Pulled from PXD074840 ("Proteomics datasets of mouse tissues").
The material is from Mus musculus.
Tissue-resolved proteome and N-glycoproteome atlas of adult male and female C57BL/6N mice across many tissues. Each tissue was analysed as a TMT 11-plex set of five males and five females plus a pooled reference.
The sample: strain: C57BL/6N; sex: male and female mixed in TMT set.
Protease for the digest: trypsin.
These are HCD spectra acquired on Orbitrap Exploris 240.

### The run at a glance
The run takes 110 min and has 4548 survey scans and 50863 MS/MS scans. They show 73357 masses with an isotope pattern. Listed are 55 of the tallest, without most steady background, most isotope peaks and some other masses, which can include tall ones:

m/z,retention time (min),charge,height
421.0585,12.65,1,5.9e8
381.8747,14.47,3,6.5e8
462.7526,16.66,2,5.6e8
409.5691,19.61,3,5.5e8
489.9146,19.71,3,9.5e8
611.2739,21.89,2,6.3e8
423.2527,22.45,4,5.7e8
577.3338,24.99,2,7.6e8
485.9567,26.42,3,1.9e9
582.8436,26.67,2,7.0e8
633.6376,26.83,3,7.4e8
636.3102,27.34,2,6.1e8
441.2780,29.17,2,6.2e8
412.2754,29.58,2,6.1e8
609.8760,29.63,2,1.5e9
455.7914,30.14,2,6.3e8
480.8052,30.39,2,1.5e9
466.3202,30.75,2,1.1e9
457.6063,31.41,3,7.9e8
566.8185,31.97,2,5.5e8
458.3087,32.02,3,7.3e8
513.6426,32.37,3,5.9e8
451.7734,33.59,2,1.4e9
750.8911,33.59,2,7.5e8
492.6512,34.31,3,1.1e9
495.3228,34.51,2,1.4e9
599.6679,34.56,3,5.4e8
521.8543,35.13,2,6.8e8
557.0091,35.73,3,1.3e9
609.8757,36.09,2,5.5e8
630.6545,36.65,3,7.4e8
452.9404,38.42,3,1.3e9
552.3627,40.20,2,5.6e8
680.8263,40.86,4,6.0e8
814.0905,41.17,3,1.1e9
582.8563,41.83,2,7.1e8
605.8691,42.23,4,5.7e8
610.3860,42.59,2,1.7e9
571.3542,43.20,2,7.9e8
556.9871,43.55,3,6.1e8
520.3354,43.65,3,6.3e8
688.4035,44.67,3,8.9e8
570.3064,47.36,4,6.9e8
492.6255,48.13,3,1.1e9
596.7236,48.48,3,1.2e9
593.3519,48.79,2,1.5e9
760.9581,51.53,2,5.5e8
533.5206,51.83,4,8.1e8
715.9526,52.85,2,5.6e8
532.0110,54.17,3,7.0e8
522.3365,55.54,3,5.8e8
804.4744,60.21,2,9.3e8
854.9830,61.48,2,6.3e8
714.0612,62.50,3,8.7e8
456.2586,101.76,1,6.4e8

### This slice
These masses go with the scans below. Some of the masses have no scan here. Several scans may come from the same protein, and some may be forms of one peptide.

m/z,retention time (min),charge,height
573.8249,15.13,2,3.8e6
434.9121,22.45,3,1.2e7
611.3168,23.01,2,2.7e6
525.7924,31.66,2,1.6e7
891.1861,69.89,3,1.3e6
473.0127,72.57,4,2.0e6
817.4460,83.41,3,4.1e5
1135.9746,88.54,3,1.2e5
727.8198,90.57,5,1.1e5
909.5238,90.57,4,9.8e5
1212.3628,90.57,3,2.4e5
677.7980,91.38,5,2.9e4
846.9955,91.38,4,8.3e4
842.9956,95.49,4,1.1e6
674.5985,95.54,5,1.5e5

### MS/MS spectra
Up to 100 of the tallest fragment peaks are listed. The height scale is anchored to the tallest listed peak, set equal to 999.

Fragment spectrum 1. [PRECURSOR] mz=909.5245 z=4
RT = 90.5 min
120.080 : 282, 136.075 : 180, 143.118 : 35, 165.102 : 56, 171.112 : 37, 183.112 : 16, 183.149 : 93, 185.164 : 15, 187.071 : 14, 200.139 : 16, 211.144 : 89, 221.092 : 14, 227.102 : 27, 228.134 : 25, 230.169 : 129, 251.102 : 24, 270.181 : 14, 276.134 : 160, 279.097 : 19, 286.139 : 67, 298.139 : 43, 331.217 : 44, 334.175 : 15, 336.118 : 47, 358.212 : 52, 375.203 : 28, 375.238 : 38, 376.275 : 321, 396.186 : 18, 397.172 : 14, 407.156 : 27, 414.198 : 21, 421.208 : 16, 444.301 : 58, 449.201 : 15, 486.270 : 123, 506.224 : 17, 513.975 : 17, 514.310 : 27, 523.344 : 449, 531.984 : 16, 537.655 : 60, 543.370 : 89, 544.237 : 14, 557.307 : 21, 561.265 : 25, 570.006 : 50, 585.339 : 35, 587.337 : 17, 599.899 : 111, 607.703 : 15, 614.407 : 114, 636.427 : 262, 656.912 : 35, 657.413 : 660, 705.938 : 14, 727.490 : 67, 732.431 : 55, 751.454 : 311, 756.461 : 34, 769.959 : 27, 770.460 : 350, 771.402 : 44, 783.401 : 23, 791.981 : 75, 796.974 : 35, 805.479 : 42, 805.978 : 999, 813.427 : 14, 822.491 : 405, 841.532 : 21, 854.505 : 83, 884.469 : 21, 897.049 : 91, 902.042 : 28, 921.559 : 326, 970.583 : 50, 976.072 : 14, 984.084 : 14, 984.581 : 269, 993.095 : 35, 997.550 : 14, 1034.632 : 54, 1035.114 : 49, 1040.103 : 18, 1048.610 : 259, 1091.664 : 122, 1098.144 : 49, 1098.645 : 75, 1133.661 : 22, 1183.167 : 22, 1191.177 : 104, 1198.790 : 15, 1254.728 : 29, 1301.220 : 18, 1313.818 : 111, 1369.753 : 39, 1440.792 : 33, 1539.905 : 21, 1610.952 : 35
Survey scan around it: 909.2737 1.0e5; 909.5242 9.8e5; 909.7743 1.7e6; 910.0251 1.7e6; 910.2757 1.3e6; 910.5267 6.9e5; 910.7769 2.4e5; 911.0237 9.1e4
Proposed peptide: (tmt)-TIVAINK(tmt)DPEAPIFQVADYGIVADLFK(tmt) [99%]
Peaks accounted for:
- imm. F, 120.080
- imm. Y, 136.075
- internal-VA-CO, 143.118
- internal-VA, 171.112
- internal-PI-CO, 183.149
- internal-AD, 187.071
- internal-IN-CO, 200.139
- internal-PI, 211.144
- internal-YG, 221.092
- internal-PE, 227.102
- internal-IN, 228.134
- tag ion, 230.169
- internal-DY-CO, 251.102
- internal-GIV, 270.181
- internal-FQ, 276.134
- internal-DY, 279.097
- internal-VAD, 286.139
- internal-PEA, 298.139
- b1, 331.217
- internal-YGI, 334.175
- internal-DYG, 336.118
- internal-PIF, 358.212
- internal-FQV, 375.203
- y1, 376.275
- internal-ADYG, 407.156
- internal-QVAD, 414.198
- b2, 444.301
- internal-VADY, 449.201
- internal-PIFQ, 486.270
- y2, 523.344
- b3, 543.370
- internal-PIFQV, 585.339
- internal-NK(tmt)D, 587.337
- b7^2, 599.899
- b4, 614.407
- y3, 636.427
- b8^2, 657.413
- b9^2, 705.938
- b5, 727.490
- y4, 751.454
- b10^2, 770.460
- b11-H2O^2, 796.974
- b11^2, 805.978
- y5, 822.491
- b6, 841.532
- b12^2, 854.505
- b13-H2O^2, 902.042
- y6, 921.559
- b14-NH3^2, 976.072
- b14^2, 984.581
- b15-NH3^2, 1040.103
- b15^2, 1048.610
- y8, 1091.664
- b16^2, 1098.144
- b16^2 M+1, 1098.645
- b17^2, 1133.661
- b18^2, 1191.177
- b7, 1198.790
- y9, 1254.728
- b20^2, 1301.220
- b8, 1313.818
- y10, 1369.753
- y11, 1440.792
- b10, 1539.905
- b11, 1610.952

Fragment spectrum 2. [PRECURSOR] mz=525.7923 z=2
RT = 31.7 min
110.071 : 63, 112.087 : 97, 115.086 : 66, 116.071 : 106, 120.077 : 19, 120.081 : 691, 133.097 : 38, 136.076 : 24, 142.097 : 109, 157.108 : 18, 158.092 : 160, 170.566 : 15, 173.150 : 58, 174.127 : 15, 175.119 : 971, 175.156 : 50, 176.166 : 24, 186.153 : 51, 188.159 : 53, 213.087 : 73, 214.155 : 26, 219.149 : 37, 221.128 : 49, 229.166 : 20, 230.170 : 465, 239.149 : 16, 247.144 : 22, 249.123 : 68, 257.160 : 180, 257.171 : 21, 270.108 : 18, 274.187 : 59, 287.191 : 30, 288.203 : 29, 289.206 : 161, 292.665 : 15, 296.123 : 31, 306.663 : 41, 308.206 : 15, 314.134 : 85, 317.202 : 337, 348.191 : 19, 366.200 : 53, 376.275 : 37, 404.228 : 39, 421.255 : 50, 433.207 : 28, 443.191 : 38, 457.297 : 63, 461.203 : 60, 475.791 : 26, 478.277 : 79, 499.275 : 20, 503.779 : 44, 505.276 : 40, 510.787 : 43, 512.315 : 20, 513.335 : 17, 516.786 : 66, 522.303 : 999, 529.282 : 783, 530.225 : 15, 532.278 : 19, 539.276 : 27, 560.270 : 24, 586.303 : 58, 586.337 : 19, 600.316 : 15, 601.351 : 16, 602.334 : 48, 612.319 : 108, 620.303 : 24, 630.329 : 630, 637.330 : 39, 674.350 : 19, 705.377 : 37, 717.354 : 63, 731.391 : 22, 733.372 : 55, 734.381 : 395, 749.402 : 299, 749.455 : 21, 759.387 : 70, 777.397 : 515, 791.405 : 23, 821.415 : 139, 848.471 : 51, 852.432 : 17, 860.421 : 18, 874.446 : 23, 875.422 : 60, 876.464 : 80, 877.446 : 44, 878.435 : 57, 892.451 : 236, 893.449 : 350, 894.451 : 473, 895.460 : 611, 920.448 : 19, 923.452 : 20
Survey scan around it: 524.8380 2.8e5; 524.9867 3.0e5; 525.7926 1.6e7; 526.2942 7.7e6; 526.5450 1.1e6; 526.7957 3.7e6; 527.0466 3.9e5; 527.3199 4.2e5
Proposed peptide: (tmt)-SPDTFVR [99%]
Peaks accounted for:
- imm. R-NH3, 112.087
- imm. F, 120.081
- y1-H2O, 157.108
- y1-NH3, 158.092
- y1, 175.119
- internal-PD, 213.087
- internal-FV-CO, 219.149
- internal-TF-CO, 221.128
- tag ion, 230.170
- internal-FV, 247.144
- internal-TF, 249.123
- y2-NH3, 257.160
- y2, 274.187
- a1, 289.206
- internal-PDT-H2O, 296.123
- internal-PDT, 314.134
- b1, 317.202
- internal-TFV, 348.191
- y3-NH3, 404.228
- y3, 421.255
- internal-PDTF, 461.203
- y4-NH3, 505.276
- p-H2O^2, 516.786
- y4, 522.303
- b3, 529.282
- internal-PDTFV, 560.270
- a4, 602.334
- b4-H2O, 612.319
- y5-NH3, 620.303
- b4, 630.329
- y5, 637.330
- y6-NH3, 717.354
- y6, 734.381
- a5, 749.402
- b5-H2O, 759.387
- b5, 777.397
- a6, 848.471
- b6, 876.464

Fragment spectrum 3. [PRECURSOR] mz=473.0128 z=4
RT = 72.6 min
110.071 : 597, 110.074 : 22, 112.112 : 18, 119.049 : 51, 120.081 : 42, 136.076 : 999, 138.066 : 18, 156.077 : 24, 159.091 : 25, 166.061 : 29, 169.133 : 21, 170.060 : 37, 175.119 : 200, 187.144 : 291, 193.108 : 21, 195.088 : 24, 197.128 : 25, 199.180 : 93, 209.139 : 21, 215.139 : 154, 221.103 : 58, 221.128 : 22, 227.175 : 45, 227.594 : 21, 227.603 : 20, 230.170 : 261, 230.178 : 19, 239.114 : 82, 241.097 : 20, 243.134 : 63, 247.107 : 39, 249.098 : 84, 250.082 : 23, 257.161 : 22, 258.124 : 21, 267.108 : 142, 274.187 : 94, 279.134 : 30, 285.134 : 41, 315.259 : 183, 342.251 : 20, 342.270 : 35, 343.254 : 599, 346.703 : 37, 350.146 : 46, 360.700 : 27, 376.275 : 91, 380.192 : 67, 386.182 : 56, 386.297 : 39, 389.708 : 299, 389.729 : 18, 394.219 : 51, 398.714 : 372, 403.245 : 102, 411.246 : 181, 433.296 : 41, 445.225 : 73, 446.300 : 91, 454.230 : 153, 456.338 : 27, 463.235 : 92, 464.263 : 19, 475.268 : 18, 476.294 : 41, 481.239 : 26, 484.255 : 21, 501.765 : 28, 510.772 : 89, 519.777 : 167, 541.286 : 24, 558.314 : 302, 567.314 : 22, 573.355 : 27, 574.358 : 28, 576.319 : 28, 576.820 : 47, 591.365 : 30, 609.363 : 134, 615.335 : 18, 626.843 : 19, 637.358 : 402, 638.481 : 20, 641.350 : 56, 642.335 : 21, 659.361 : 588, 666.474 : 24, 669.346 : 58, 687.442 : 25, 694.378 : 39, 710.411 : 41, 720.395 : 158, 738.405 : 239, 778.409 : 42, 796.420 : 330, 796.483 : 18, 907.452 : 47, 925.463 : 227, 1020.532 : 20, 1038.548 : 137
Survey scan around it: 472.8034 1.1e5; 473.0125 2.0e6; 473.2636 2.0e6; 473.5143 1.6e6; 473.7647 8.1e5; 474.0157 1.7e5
Proposed peptide: (tmt)-IMYTILEHTFHVR [99%]
Peaks accounted for:
- imm. H, 110.071
- imm. F, 120.081
- imm. Y, 136.076
- y1, 175.119
- internal-TI-CO, 187.144
- internal-TI-H2O, 197.128
- internal-IL-CO, 199.180
- internal-TI, 215.139
- internal-HT-H2O, 221.103
- internal-IL, 227.175
- tag ion, 230.170
- internal-HT, 239.114
- internal-LE, 243.134
- internal-EH-H2O, 249.098
- y2-NH3, 257.161
- internal-EH, 267.108
- y2, 274.187
- internal-FH, 285.134
- a1, 315.259
- b1, 343.254
- internal-LEH, 380.192
- internal-HTF, 386.182
- y6-H2O^2, 389.708
- y3-NH3, 394.219
- y6^2, 398.714
- y3, 411.246
- a2, 446.300
- y7-H2O^2, 454.230
- y7^2, 463.235
- internal-LEHT, 481.239
- y8-H2O^2, 510.772
- y8^2, 519.777
- y4-NH3, 541.286
- y4, 558.314
- y9-H2O^2, 567.314
- y9^2, 576.319
- a3, 609.363
- y10^2, 626.843
- b3, 637.358
- y5-H2O, 641.350
- y5-NH3, 642.335
- y5, 659.361
- a4, 710.411
- b4-H2O, 720.395
- b4, 738.405
- y6-H2O, 778.409
- y6, 796.420
- y7-H2O, 907.452
- y7, 925.463
- y8-H2O, 1020.532
- y8, 1038.548

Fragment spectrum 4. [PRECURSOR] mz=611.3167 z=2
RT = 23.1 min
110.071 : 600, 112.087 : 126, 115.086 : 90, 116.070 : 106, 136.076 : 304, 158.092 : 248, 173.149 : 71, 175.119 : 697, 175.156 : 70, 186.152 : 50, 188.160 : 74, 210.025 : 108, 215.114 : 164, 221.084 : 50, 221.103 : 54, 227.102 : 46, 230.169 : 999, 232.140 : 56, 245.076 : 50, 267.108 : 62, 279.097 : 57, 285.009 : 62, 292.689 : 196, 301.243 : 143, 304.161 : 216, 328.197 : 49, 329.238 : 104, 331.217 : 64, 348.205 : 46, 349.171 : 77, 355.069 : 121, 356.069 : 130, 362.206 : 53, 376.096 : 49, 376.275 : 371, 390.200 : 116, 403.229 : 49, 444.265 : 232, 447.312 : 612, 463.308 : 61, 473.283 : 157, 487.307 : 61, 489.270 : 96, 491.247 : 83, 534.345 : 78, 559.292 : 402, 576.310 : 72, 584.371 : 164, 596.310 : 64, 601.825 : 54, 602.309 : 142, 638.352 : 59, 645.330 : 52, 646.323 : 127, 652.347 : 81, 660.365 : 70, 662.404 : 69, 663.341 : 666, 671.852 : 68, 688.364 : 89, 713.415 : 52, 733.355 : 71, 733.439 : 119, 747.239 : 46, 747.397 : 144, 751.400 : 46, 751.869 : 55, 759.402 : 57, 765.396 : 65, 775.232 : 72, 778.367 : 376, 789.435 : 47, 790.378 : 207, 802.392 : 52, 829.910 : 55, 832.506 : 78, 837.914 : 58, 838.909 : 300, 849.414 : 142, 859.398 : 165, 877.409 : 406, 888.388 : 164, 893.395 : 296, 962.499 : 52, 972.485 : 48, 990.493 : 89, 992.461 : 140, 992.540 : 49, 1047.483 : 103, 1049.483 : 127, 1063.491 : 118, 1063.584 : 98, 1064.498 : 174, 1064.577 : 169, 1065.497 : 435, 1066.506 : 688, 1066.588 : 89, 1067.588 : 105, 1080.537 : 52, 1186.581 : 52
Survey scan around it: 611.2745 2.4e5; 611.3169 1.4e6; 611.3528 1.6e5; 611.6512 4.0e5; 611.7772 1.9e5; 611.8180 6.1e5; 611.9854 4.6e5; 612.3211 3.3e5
Proposed peptide: (tmt)-VDDSSGSIGR [99%]
Peaks accounted for:
- imm. R-NH3, 112.087
- y1-NH3, 158.092
- y1, 175.119
- y2-NH3, 215.114
- tag ion, 230.169
- y2, 232.140
- a1, 301.243
- y3-NH3, 328.197
- b1, 329.238
- b2, 444.265
- b3, 559.292
- y6, 576.310
- p-H2O^2, 602.309
- y7-H2O, 645.330
- b4, 646.323
- y7, 663.341
- b5, 733.355
- y8, 778.367
- b6, 790.378
- a7, 849.414
- b7-H2O, 859.398
- b7, 877.409
- y9, 893.395
- a8, 962.499
- b8-H2O, 972.485
- b8, 990.493

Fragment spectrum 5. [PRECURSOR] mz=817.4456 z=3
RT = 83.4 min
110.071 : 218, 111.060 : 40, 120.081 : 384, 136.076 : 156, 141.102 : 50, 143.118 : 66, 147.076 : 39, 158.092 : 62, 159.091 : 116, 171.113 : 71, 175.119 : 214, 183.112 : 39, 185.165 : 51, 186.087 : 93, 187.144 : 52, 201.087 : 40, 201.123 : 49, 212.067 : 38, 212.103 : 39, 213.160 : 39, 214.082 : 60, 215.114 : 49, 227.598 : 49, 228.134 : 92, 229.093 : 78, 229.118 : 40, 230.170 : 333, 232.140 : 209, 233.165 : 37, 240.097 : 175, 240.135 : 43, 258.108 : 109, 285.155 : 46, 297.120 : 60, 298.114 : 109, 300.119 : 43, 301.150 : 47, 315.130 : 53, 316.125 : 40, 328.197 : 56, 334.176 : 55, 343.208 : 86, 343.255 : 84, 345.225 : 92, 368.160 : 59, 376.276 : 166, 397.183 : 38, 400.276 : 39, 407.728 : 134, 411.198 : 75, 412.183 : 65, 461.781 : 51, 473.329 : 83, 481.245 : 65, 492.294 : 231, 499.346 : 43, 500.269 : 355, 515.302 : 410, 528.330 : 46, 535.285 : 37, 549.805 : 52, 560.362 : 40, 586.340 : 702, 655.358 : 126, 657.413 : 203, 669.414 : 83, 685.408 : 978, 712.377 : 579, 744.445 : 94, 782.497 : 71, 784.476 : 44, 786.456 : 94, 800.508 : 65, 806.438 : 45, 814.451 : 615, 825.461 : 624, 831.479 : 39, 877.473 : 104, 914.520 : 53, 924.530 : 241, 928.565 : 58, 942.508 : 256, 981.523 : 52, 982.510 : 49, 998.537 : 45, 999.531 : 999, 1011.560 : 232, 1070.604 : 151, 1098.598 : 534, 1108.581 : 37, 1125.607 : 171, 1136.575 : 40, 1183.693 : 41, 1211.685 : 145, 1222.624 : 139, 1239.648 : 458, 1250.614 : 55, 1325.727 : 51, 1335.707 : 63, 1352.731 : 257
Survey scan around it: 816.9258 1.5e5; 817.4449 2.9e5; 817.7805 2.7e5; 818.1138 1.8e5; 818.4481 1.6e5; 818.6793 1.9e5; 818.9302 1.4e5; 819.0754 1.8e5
Proposed peptide: (tmt)-LGDAVEQGVINNSVLGYFIGR [99%]
Peaks accounted for:
- imm. F, 120.081
- imm. Y, 136.076
- internal-AV-CO, 143.118
- y1-NH3, 158.092
- internal-AV, 171.113
- y1, 175.119
- internal-VI-CO, 185.165
- internal-QG, 186.087
- internal-VE-CO, 201.123
- internal-VI, 213.160
- y2-NH3, 215.114
- internal-IN, 228.134
- internal-NN, 229.093
- internal-VE, 229.118
- tag ion, 230.170
- y2, 232.140
- internal-EQ-H2O, 240.097
- internal-EQ, 258.108
- internal-QGV, 285.155
- internal-EQG-H2O, 297.120
- internal-NNS-H2O, 298.114
- internal-NSV, 301.150
- internal-EQG, 315.130
- internal-NNS, 316.125
- y3-NH3, 328.197
- internal-LGY, 334.176
- b1, 343.255
- y3, 345.225
- internal-GYF, 368.160
- b2, 400.276
- internal-LGYF, 481.245
- y4, 492.294
- b3, 515.302
- b4, 586.340
- y5, 655.358
- a5, 657.413
- b5, 685.408
- y6, 712.377
- a6, 786.456
- b6, 814.451
- y7, 825.461
- a7, 914.520
- y8, 924.530
- b7, 942.508
- b8-H2O, 981.523
- b8-NH3, 982.510
- b8, 999.531
- y9, 1011.560
- a9, 1070.604
- b9, 1098.598
- y10-NH3, 1108.581
- y10, 1125.607
- a10, 1183.693
- b10, 1211.685
- y11-NH3, 1222.624
- y11, 1239.648
- b11, 1325.727
- y12-NH3, 1335.707
- y12, 1352.731

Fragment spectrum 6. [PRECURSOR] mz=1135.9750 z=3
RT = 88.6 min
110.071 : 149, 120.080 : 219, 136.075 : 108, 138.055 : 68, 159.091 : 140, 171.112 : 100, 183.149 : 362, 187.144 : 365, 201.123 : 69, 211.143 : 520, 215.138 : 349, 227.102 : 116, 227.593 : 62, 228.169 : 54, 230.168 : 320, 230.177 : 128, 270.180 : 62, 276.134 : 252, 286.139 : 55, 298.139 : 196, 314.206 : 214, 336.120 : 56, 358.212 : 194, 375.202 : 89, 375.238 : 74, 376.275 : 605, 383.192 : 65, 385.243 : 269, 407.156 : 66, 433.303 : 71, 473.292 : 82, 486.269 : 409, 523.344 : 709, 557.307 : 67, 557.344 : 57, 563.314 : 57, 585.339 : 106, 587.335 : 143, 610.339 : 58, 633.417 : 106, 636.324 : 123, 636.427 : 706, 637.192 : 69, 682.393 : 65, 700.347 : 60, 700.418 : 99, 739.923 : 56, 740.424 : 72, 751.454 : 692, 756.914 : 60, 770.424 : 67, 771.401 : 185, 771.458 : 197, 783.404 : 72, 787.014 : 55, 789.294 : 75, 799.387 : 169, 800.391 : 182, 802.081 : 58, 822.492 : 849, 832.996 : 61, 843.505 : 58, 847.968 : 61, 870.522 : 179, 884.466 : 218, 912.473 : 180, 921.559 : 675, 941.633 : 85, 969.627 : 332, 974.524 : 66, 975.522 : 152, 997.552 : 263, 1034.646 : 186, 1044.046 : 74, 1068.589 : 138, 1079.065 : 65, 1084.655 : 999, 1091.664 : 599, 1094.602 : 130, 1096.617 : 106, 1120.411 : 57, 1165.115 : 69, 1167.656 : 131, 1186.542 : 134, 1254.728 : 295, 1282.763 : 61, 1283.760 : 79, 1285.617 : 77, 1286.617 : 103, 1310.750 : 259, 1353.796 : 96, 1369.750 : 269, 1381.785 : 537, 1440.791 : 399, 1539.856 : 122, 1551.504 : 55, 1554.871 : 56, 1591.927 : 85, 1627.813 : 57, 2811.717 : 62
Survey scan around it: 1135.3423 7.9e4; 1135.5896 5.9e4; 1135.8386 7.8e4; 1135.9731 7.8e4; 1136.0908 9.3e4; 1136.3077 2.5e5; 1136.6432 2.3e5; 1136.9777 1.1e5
Relative to scan 1, this peptide measures about 229.17 Da lighter. Recurring here: scan 1's y3, y4, y5, y6, y8, y9, y10 and y11. Shifted by that mass: that scan's b2 to 215.138, b3 to 314.206, b4 to 385.243, b7 to 969.627, b8 to 1084.655.
Proposed peptide: TIVAINK(tmt)DPEAPIFQVADYGIVADLFK(tmt) [99%]
Peaks accounted for:
- imm. F, 120.080
- imm. Y, 136.075
- internal-VA, 171.112
- internal-PI-CO, 183.149
- a2, 187.144
- internal-PI, 211.143
- b2, 215.138
- internal-PE, 227.102
- tag ion, 230.168
- internal-GIV, 270.180
- internal-FQ, 276.134
- internal-VAD, 286.139
- internal-PEA, 298.139
- b3, 314.206
- internal-DYG, 336.120
- internal-PIF, 358.212
- internal-FQV, 375.202
- y1, 376.275
- b4, 385.243
- internal-ADYG, 407.156
- internal-K(tmt)D, 473.292
- internal-PIFQ, 486.269
- y2, 523.344
- internal-PIFQV, 585.339
- internal-NK(tmt)D, 587.335
- y3, 636.427
- b11-H2O^2, 682.393
- internal-INK(tmt)D, 700.418
- b12^2, 739.923
- b12^2 M+1, 740.424
- y4, 751.454
- y5, 822.492
- y6, 921.559
- a7, 941.633
- b7, 969.627
- y7, 1034.646
- b8, 1084.655
- y8, 1091.664
- y9, 1254.728
- b10, 1310.750
- a11, 1353.796
- y10, 1369.750
- b11, 1381.785
- y11, 1440.791
- y12, 1539.856
- b13, 1591.927

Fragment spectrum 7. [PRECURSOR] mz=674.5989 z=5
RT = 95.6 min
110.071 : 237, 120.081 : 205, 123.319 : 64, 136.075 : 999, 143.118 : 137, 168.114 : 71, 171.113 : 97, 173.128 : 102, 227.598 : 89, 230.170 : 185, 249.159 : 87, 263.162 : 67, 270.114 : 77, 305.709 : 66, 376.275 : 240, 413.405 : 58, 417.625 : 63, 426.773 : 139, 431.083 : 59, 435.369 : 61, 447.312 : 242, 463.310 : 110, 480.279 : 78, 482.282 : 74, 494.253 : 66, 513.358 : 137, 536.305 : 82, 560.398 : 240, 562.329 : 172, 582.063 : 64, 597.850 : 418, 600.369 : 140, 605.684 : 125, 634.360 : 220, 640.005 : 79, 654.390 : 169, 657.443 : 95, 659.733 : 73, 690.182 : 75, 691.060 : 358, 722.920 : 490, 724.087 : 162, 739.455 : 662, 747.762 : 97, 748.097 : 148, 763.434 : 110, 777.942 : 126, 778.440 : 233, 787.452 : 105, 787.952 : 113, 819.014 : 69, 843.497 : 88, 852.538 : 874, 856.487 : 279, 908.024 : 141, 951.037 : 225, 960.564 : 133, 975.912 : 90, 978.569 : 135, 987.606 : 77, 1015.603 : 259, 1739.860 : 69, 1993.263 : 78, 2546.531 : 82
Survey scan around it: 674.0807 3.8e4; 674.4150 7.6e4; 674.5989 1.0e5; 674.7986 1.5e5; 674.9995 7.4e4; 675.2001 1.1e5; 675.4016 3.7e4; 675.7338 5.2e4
Proposed peptide: (tmt)-IVAPELYIAVGISGAIQHLAGMK(tmt)DSK(tmt) [99%]
Peaks accounted for:
- imm. H, 110.071
- imm. Y, 136.075
- internal-VA-CO, 143.118
- internal-VA, 171.113
- tag ion, 230.170
- y1, 376.275
- y2, 463.310
- y9^3, 482.282
- b3, 513.358
- y6^2, 562.329
- y7^2, 597.850
- y14^3, 634.360
- y8^2, 654.390
- y16^3, 691.060
- y9^2, 722.920
- y17^3, 724.087
- b5, 739.455
- y18^3, 747.762
- y18^3 M+1, 748.097
- y10-H2O^2, 777.942
- y10-NH3^2, 778.440
- y11^2, 843.497
- b6, 852.538
- y14^2, 951.037
- a7, 987.606
- b7, 1015.603

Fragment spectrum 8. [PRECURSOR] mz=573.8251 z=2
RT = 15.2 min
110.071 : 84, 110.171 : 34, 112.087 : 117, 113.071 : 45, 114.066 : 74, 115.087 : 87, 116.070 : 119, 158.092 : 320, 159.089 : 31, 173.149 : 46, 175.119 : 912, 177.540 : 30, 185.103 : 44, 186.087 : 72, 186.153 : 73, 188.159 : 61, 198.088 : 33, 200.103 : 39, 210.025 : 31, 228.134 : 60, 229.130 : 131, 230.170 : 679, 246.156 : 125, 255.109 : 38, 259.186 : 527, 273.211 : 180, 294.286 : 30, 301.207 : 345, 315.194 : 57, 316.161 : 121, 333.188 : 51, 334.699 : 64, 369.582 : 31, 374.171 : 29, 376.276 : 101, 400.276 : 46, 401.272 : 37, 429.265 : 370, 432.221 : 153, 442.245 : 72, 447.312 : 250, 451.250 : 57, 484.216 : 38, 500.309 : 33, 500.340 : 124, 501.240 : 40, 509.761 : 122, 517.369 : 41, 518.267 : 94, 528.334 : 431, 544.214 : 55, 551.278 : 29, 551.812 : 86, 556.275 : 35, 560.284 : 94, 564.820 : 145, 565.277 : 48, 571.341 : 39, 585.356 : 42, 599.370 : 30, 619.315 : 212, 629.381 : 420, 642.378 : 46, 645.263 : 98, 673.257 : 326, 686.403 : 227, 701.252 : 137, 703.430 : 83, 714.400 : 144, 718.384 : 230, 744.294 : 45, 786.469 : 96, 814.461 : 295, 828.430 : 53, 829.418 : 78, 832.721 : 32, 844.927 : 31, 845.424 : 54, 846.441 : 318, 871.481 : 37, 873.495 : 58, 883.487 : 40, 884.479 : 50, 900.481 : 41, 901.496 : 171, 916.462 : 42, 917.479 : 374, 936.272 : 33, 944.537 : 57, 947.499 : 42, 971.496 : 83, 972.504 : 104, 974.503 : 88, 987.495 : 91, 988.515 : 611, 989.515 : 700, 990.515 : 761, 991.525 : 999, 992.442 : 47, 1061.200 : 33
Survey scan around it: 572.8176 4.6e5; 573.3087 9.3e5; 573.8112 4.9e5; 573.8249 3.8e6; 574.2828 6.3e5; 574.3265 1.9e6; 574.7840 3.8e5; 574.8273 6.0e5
Proposed peptide: (tmt)-AQVTGQSAR [99%]
Peaks accounted for:
- imm. R-NH3, 112.087
- y1-NH3, 158.092
- y1, 175.119
- y2-NH3, 229.130
- tag ion, 230.170
- y2, 246.156
- a1, 273.211
- b1, 301.207
- y3-NH3, 316.161
- y3, 333.188
- a2, 401.272
- b2, 429.265
- a3, 500.340
- y5-NH3, 501.240
- y5, 518.267
- b3, 528.334
- p-H2O^2, 564.820
- y6, 619.315
- b4, 629.381
- b5, 686.403
- y7, 718.384
- a6, 786.469
- b6, 814.461
- y8-H2O, 828.430
- y8-NH3, 829.418
- y8, 846.441
- a7, 873.495
- b7-H2O, 883.487
- b7, 901.496

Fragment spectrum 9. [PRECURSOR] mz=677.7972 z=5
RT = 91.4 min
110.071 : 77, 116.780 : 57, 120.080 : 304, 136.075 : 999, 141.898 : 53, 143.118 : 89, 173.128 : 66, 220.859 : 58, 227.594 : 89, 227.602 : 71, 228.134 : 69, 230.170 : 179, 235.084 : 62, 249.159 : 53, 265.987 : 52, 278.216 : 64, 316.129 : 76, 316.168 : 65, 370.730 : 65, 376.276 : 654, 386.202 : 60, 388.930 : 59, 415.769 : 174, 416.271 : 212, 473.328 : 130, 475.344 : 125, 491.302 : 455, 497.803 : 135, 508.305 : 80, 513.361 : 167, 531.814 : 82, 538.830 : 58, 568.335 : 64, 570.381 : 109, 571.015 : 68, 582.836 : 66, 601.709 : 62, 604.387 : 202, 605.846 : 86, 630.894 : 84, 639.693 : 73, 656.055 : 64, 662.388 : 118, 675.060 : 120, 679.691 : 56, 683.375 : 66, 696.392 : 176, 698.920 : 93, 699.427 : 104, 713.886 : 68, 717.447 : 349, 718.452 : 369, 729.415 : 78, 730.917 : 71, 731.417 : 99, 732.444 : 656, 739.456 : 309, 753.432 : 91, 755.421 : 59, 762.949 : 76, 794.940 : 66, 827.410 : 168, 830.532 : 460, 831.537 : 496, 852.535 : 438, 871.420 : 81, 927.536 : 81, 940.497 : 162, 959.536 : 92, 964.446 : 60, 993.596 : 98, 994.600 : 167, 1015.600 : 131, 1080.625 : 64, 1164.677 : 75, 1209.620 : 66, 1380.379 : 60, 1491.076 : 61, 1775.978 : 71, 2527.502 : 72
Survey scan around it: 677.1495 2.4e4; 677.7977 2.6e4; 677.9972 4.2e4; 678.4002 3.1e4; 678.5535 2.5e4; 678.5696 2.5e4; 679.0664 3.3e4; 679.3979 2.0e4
Against scan 7, this peptide measures about 15.99 Da heavier. Shared peaks include scan 7's b3, b5, b6, b7 and y1. Moved by the same mass, divided by the ion's charge: scan 7's y7^2 to 605.846, y8^2 to 662.388, y9^2 to 730.917, y14^3 to 639.693, y16^3 to 696.392.
Proposed peptide: (tmt)-IVAPELYIAVGISGAIQHLAGM(ox)K(tmt)DSK(tmt) [90%]
Peaks accounted for:
- imm. H, 110.071
- imm. Y, 136.075
- internal-AVG, 228.134
- tag ion, 230.170
- y1, 376.276
- b3, 513.361
- y7^2, 605.846
- y14^3, 639.693
- y8^2, 662.388
- y16^3, 696.392
- y9-CH4SO^2, 698.920
- y9-CH4SO^2 M+1, 699.427
- y17^3, 729.415
- y9^2, 730.917
- y9^2 M+1, 731.417
- b5, 739.456
- y10-CH4SO^2, 762.949
- y10^2, 794.940
- b6, 852.535
- b7, 1015.600

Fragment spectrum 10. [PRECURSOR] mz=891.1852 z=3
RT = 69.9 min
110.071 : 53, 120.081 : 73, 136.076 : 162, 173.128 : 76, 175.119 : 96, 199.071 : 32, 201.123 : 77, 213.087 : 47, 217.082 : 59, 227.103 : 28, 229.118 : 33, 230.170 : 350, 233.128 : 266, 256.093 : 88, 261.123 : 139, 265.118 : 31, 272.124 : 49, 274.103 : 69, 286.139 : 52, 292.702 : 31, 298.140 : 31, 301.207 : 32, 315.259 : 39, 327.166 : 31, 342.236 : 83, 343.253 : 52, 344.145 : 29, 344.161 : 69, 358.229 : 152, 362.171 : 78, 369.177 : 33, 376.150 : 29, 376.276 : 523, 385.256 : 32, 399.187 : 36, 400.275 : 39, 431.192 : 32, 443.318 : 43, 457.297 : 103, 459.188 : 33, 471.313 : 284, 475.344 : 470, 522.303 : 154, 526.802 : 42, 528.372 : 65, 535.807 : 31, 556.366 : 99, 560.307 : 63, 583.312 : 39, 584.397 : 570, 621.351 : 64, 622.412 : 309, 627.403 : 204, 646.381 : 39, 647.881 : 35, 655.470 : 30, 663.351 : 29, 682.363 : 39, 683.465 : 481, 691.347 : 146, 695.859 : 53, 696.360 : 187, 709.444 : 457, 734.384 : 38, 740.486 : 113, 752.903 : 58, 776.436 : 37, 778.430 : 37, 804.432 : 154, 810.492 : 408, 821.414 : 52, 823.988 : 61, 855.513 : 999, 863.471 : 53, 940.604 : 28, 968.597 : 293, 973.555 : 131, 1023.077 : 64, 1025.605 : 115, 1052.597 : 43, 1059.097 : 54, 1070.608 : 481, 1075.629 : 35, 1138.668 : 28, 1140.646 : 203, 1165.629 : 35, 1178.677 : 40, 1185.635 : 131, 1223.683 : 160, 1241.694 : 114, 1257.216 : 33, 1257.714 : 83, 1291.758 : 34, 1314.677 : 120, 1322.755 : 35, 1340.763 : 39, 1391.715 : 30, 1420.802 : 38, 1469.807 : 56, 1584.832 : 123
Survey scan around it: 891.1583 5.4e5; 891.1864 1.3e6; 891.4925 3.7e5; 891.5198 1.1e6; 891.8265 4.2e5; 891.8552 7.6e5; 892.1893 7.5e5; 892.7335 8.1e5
Compared with scan 2, this peptide measures about 1620.96 Da heavier. Recurring here: scan 2's y1, y4 and y6.
Proposed peptide: (tmt)-LNVAPVSDIIEIK(tmt)SPDTFVR [90%]
Peaks accounted for:
- imm. F, 120.081
- y1, 175.119
- tag ion, 230.170
- a1, 315.259
- b1, 343.253
- b2, 457.297
- y4, 522.303
- a3, 528.372
- b3, 556.366
- b4, 627.403
- y9^2, 646.381
- y6, 734.384
- y7, 821.414
- y12^2, 823.988
- y16^2, 1023.077
- b16^2, 1075.629
- b9, 1138.668
- y8, 1178.677
- y9, 1291.758
- y10, 1420.802

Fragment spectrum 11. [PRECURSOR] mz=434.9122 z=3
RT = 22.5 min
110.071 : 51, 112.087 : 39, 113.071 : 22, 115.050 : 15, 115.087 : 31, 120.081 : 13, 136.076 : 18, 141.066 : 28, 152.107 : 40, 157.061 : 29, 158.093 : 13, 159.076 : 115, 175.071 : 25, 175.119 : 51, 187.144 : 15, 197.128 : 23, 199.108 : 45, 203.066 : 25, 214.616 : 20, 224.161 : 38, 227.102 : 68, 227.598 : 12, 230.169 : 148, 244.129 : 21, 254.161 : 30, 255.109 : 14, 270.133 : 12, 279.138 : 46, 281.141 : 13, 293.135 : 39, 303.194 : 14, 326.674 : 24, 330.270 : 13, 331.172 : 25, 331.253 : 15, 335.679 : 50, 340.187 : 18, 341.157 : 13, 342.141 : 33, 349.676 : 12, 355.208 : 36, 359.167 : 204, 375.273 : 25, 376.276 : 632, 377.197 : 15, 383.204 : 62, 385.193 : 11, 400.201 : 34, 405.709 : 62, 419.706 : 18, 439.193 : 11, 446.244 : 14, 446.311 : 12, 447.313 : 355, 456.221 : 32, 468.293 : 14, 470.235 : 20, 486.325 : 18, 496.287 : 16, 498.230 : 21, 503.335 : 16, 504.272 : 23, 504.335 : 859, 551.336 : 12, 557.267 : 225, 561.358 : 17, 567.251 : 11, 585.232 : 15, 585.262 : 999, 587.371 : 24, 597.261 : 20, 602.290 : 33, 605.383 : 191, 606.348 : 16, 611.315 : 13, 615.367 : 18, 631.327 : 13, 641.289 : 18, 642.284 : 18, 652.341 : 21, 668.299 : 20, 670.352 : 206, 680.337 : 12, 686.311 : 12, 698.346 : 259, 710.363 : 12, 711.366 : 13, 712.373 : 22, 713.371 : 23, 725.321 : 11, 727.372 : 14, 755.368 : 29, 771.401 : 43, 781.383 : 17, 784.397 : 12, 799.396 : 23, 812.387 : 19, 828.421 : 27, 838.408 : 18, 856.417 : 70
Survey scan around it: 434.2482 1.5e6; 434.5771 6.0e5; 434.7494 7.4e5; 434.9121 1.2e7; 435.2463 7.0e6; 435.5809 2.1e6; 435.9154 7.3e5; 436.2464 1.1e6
Proposed peptide: SDRPELTGAK(tmt) [99%]
Peaks accounted for:
- imm. R-NH3, 112.087
- internal-TG-H2O, 141.066
- internal-TG, 159.076
- a2, 175.071
- internal-PE-CO, 199.108
- b2, 203.066
- y2^2, 224.161
- internal-PE, 227.102
- tag ion, 230.169
- internal-RP, 254.161
- b5^2, 293.135
- y4^2, 303.194
- a3, 331.172
- internal-PEL, 340.187
- b3-H2O, 341.157
- b3-NH3, 342.141
- b6^2, 349.676
- b3, 359.167
- y1, 376.276
- internal-RPE, 383.204
- b7^2, 400.201
- b8-H2O^2, 419.706
- b4-NH3, 439.193
- y2, 447.313
- b4, 456.221
- y3-H2O, 486.325
- internal-RPEL, 496.287
- internal-DRPE, 498.230
- y3, 504.335
- a5, 557.267
- b5-H2O, 567.251
- b5, 585.262
- y4-H2O, 587.371
- y4, 605.383
- a6, 670.352
- b6-H2O, 680.337
- b6, 698.346
- a7, 771.401
- b7-H2O, 781.383
- b7, 799.396
- a8, 828.421
- b8-H2O, 838.408
- b8, 856.417

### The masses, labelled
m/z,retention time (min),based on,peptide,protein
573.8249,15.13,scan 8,(tmt)-AQVTGQSAR,Gars1
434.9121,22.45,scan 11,SDRPELTGAK(tmt),Etfa
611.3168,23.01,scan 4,(tmt)-VDDSSGSIGR,Gars1
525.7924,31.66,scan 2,(tmt)-SPDTFVR,Etfa
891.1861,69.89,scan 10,(tmt)-LNVAPVSDIIEIK(tmt)SPDTFVR,Etfa
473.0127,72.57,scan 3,(tmt)-IMYTILEHTFHVR,Gars1
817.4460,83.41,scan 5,(tmt)-LGDAVEQGVINNSVLGYFIGR,Gars1
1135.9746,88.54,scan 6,TIVAINK(tmt)DPEAPIFQVADYGIVADLFK(tmt),Etfa
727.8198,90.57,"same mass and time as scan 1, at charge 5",(tmt)-TIVAINK(tmt)DPEAPIFQVADYGIVADLFK(tmt),Etfa
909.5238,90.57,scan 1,(tmt)-TIVAINK(tmt)DPEAPIFQVADYGIVADLFK(tmt),Etfa
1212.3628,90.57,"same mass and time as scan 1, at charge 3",(tmt)-TIVAINK(tmt)DPEAPIFQVADYGIVADLFK(tmt),Etfa
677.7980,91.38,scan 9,(tmt)-IVAPELYIAVGISGAIQHLAGM(ox)K(tmt)DSK(tmt),Etfa
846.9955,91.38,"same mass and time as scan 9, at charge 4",(tmt)-IVAPELYIAVGISGAIQHLAGM(ox)K(tmt)DSK(tmt),Etfa
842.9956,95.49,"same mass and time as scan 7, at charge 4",(tmt)-IVAPELYIAVGISGAIQHLAGMK(tmt)DSK(tmt),Etfa
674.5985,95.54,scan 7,(tmt)-IVAPELYIAVGISGAIQHLAGMK(tmt)DSK(tmt),Etfa

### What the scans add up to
- Scans 1, 2, 6, 7, 9, 10 and 11: 5 peptides of Electron transfer flavoprotein subunit alpha, mitochondrial (Etfa, Q99LC5). These scans cover residues 127-146, 207-216 and 269-321 of its 333 residues.
- Scans 3, 4, 5 and 8: 4 peptides of Glycine--tRNA ligase (Gars1, Q9CZD3). These scans cover residues 370-378, 382-402, 574-586 and 637-646 of its 729 residues.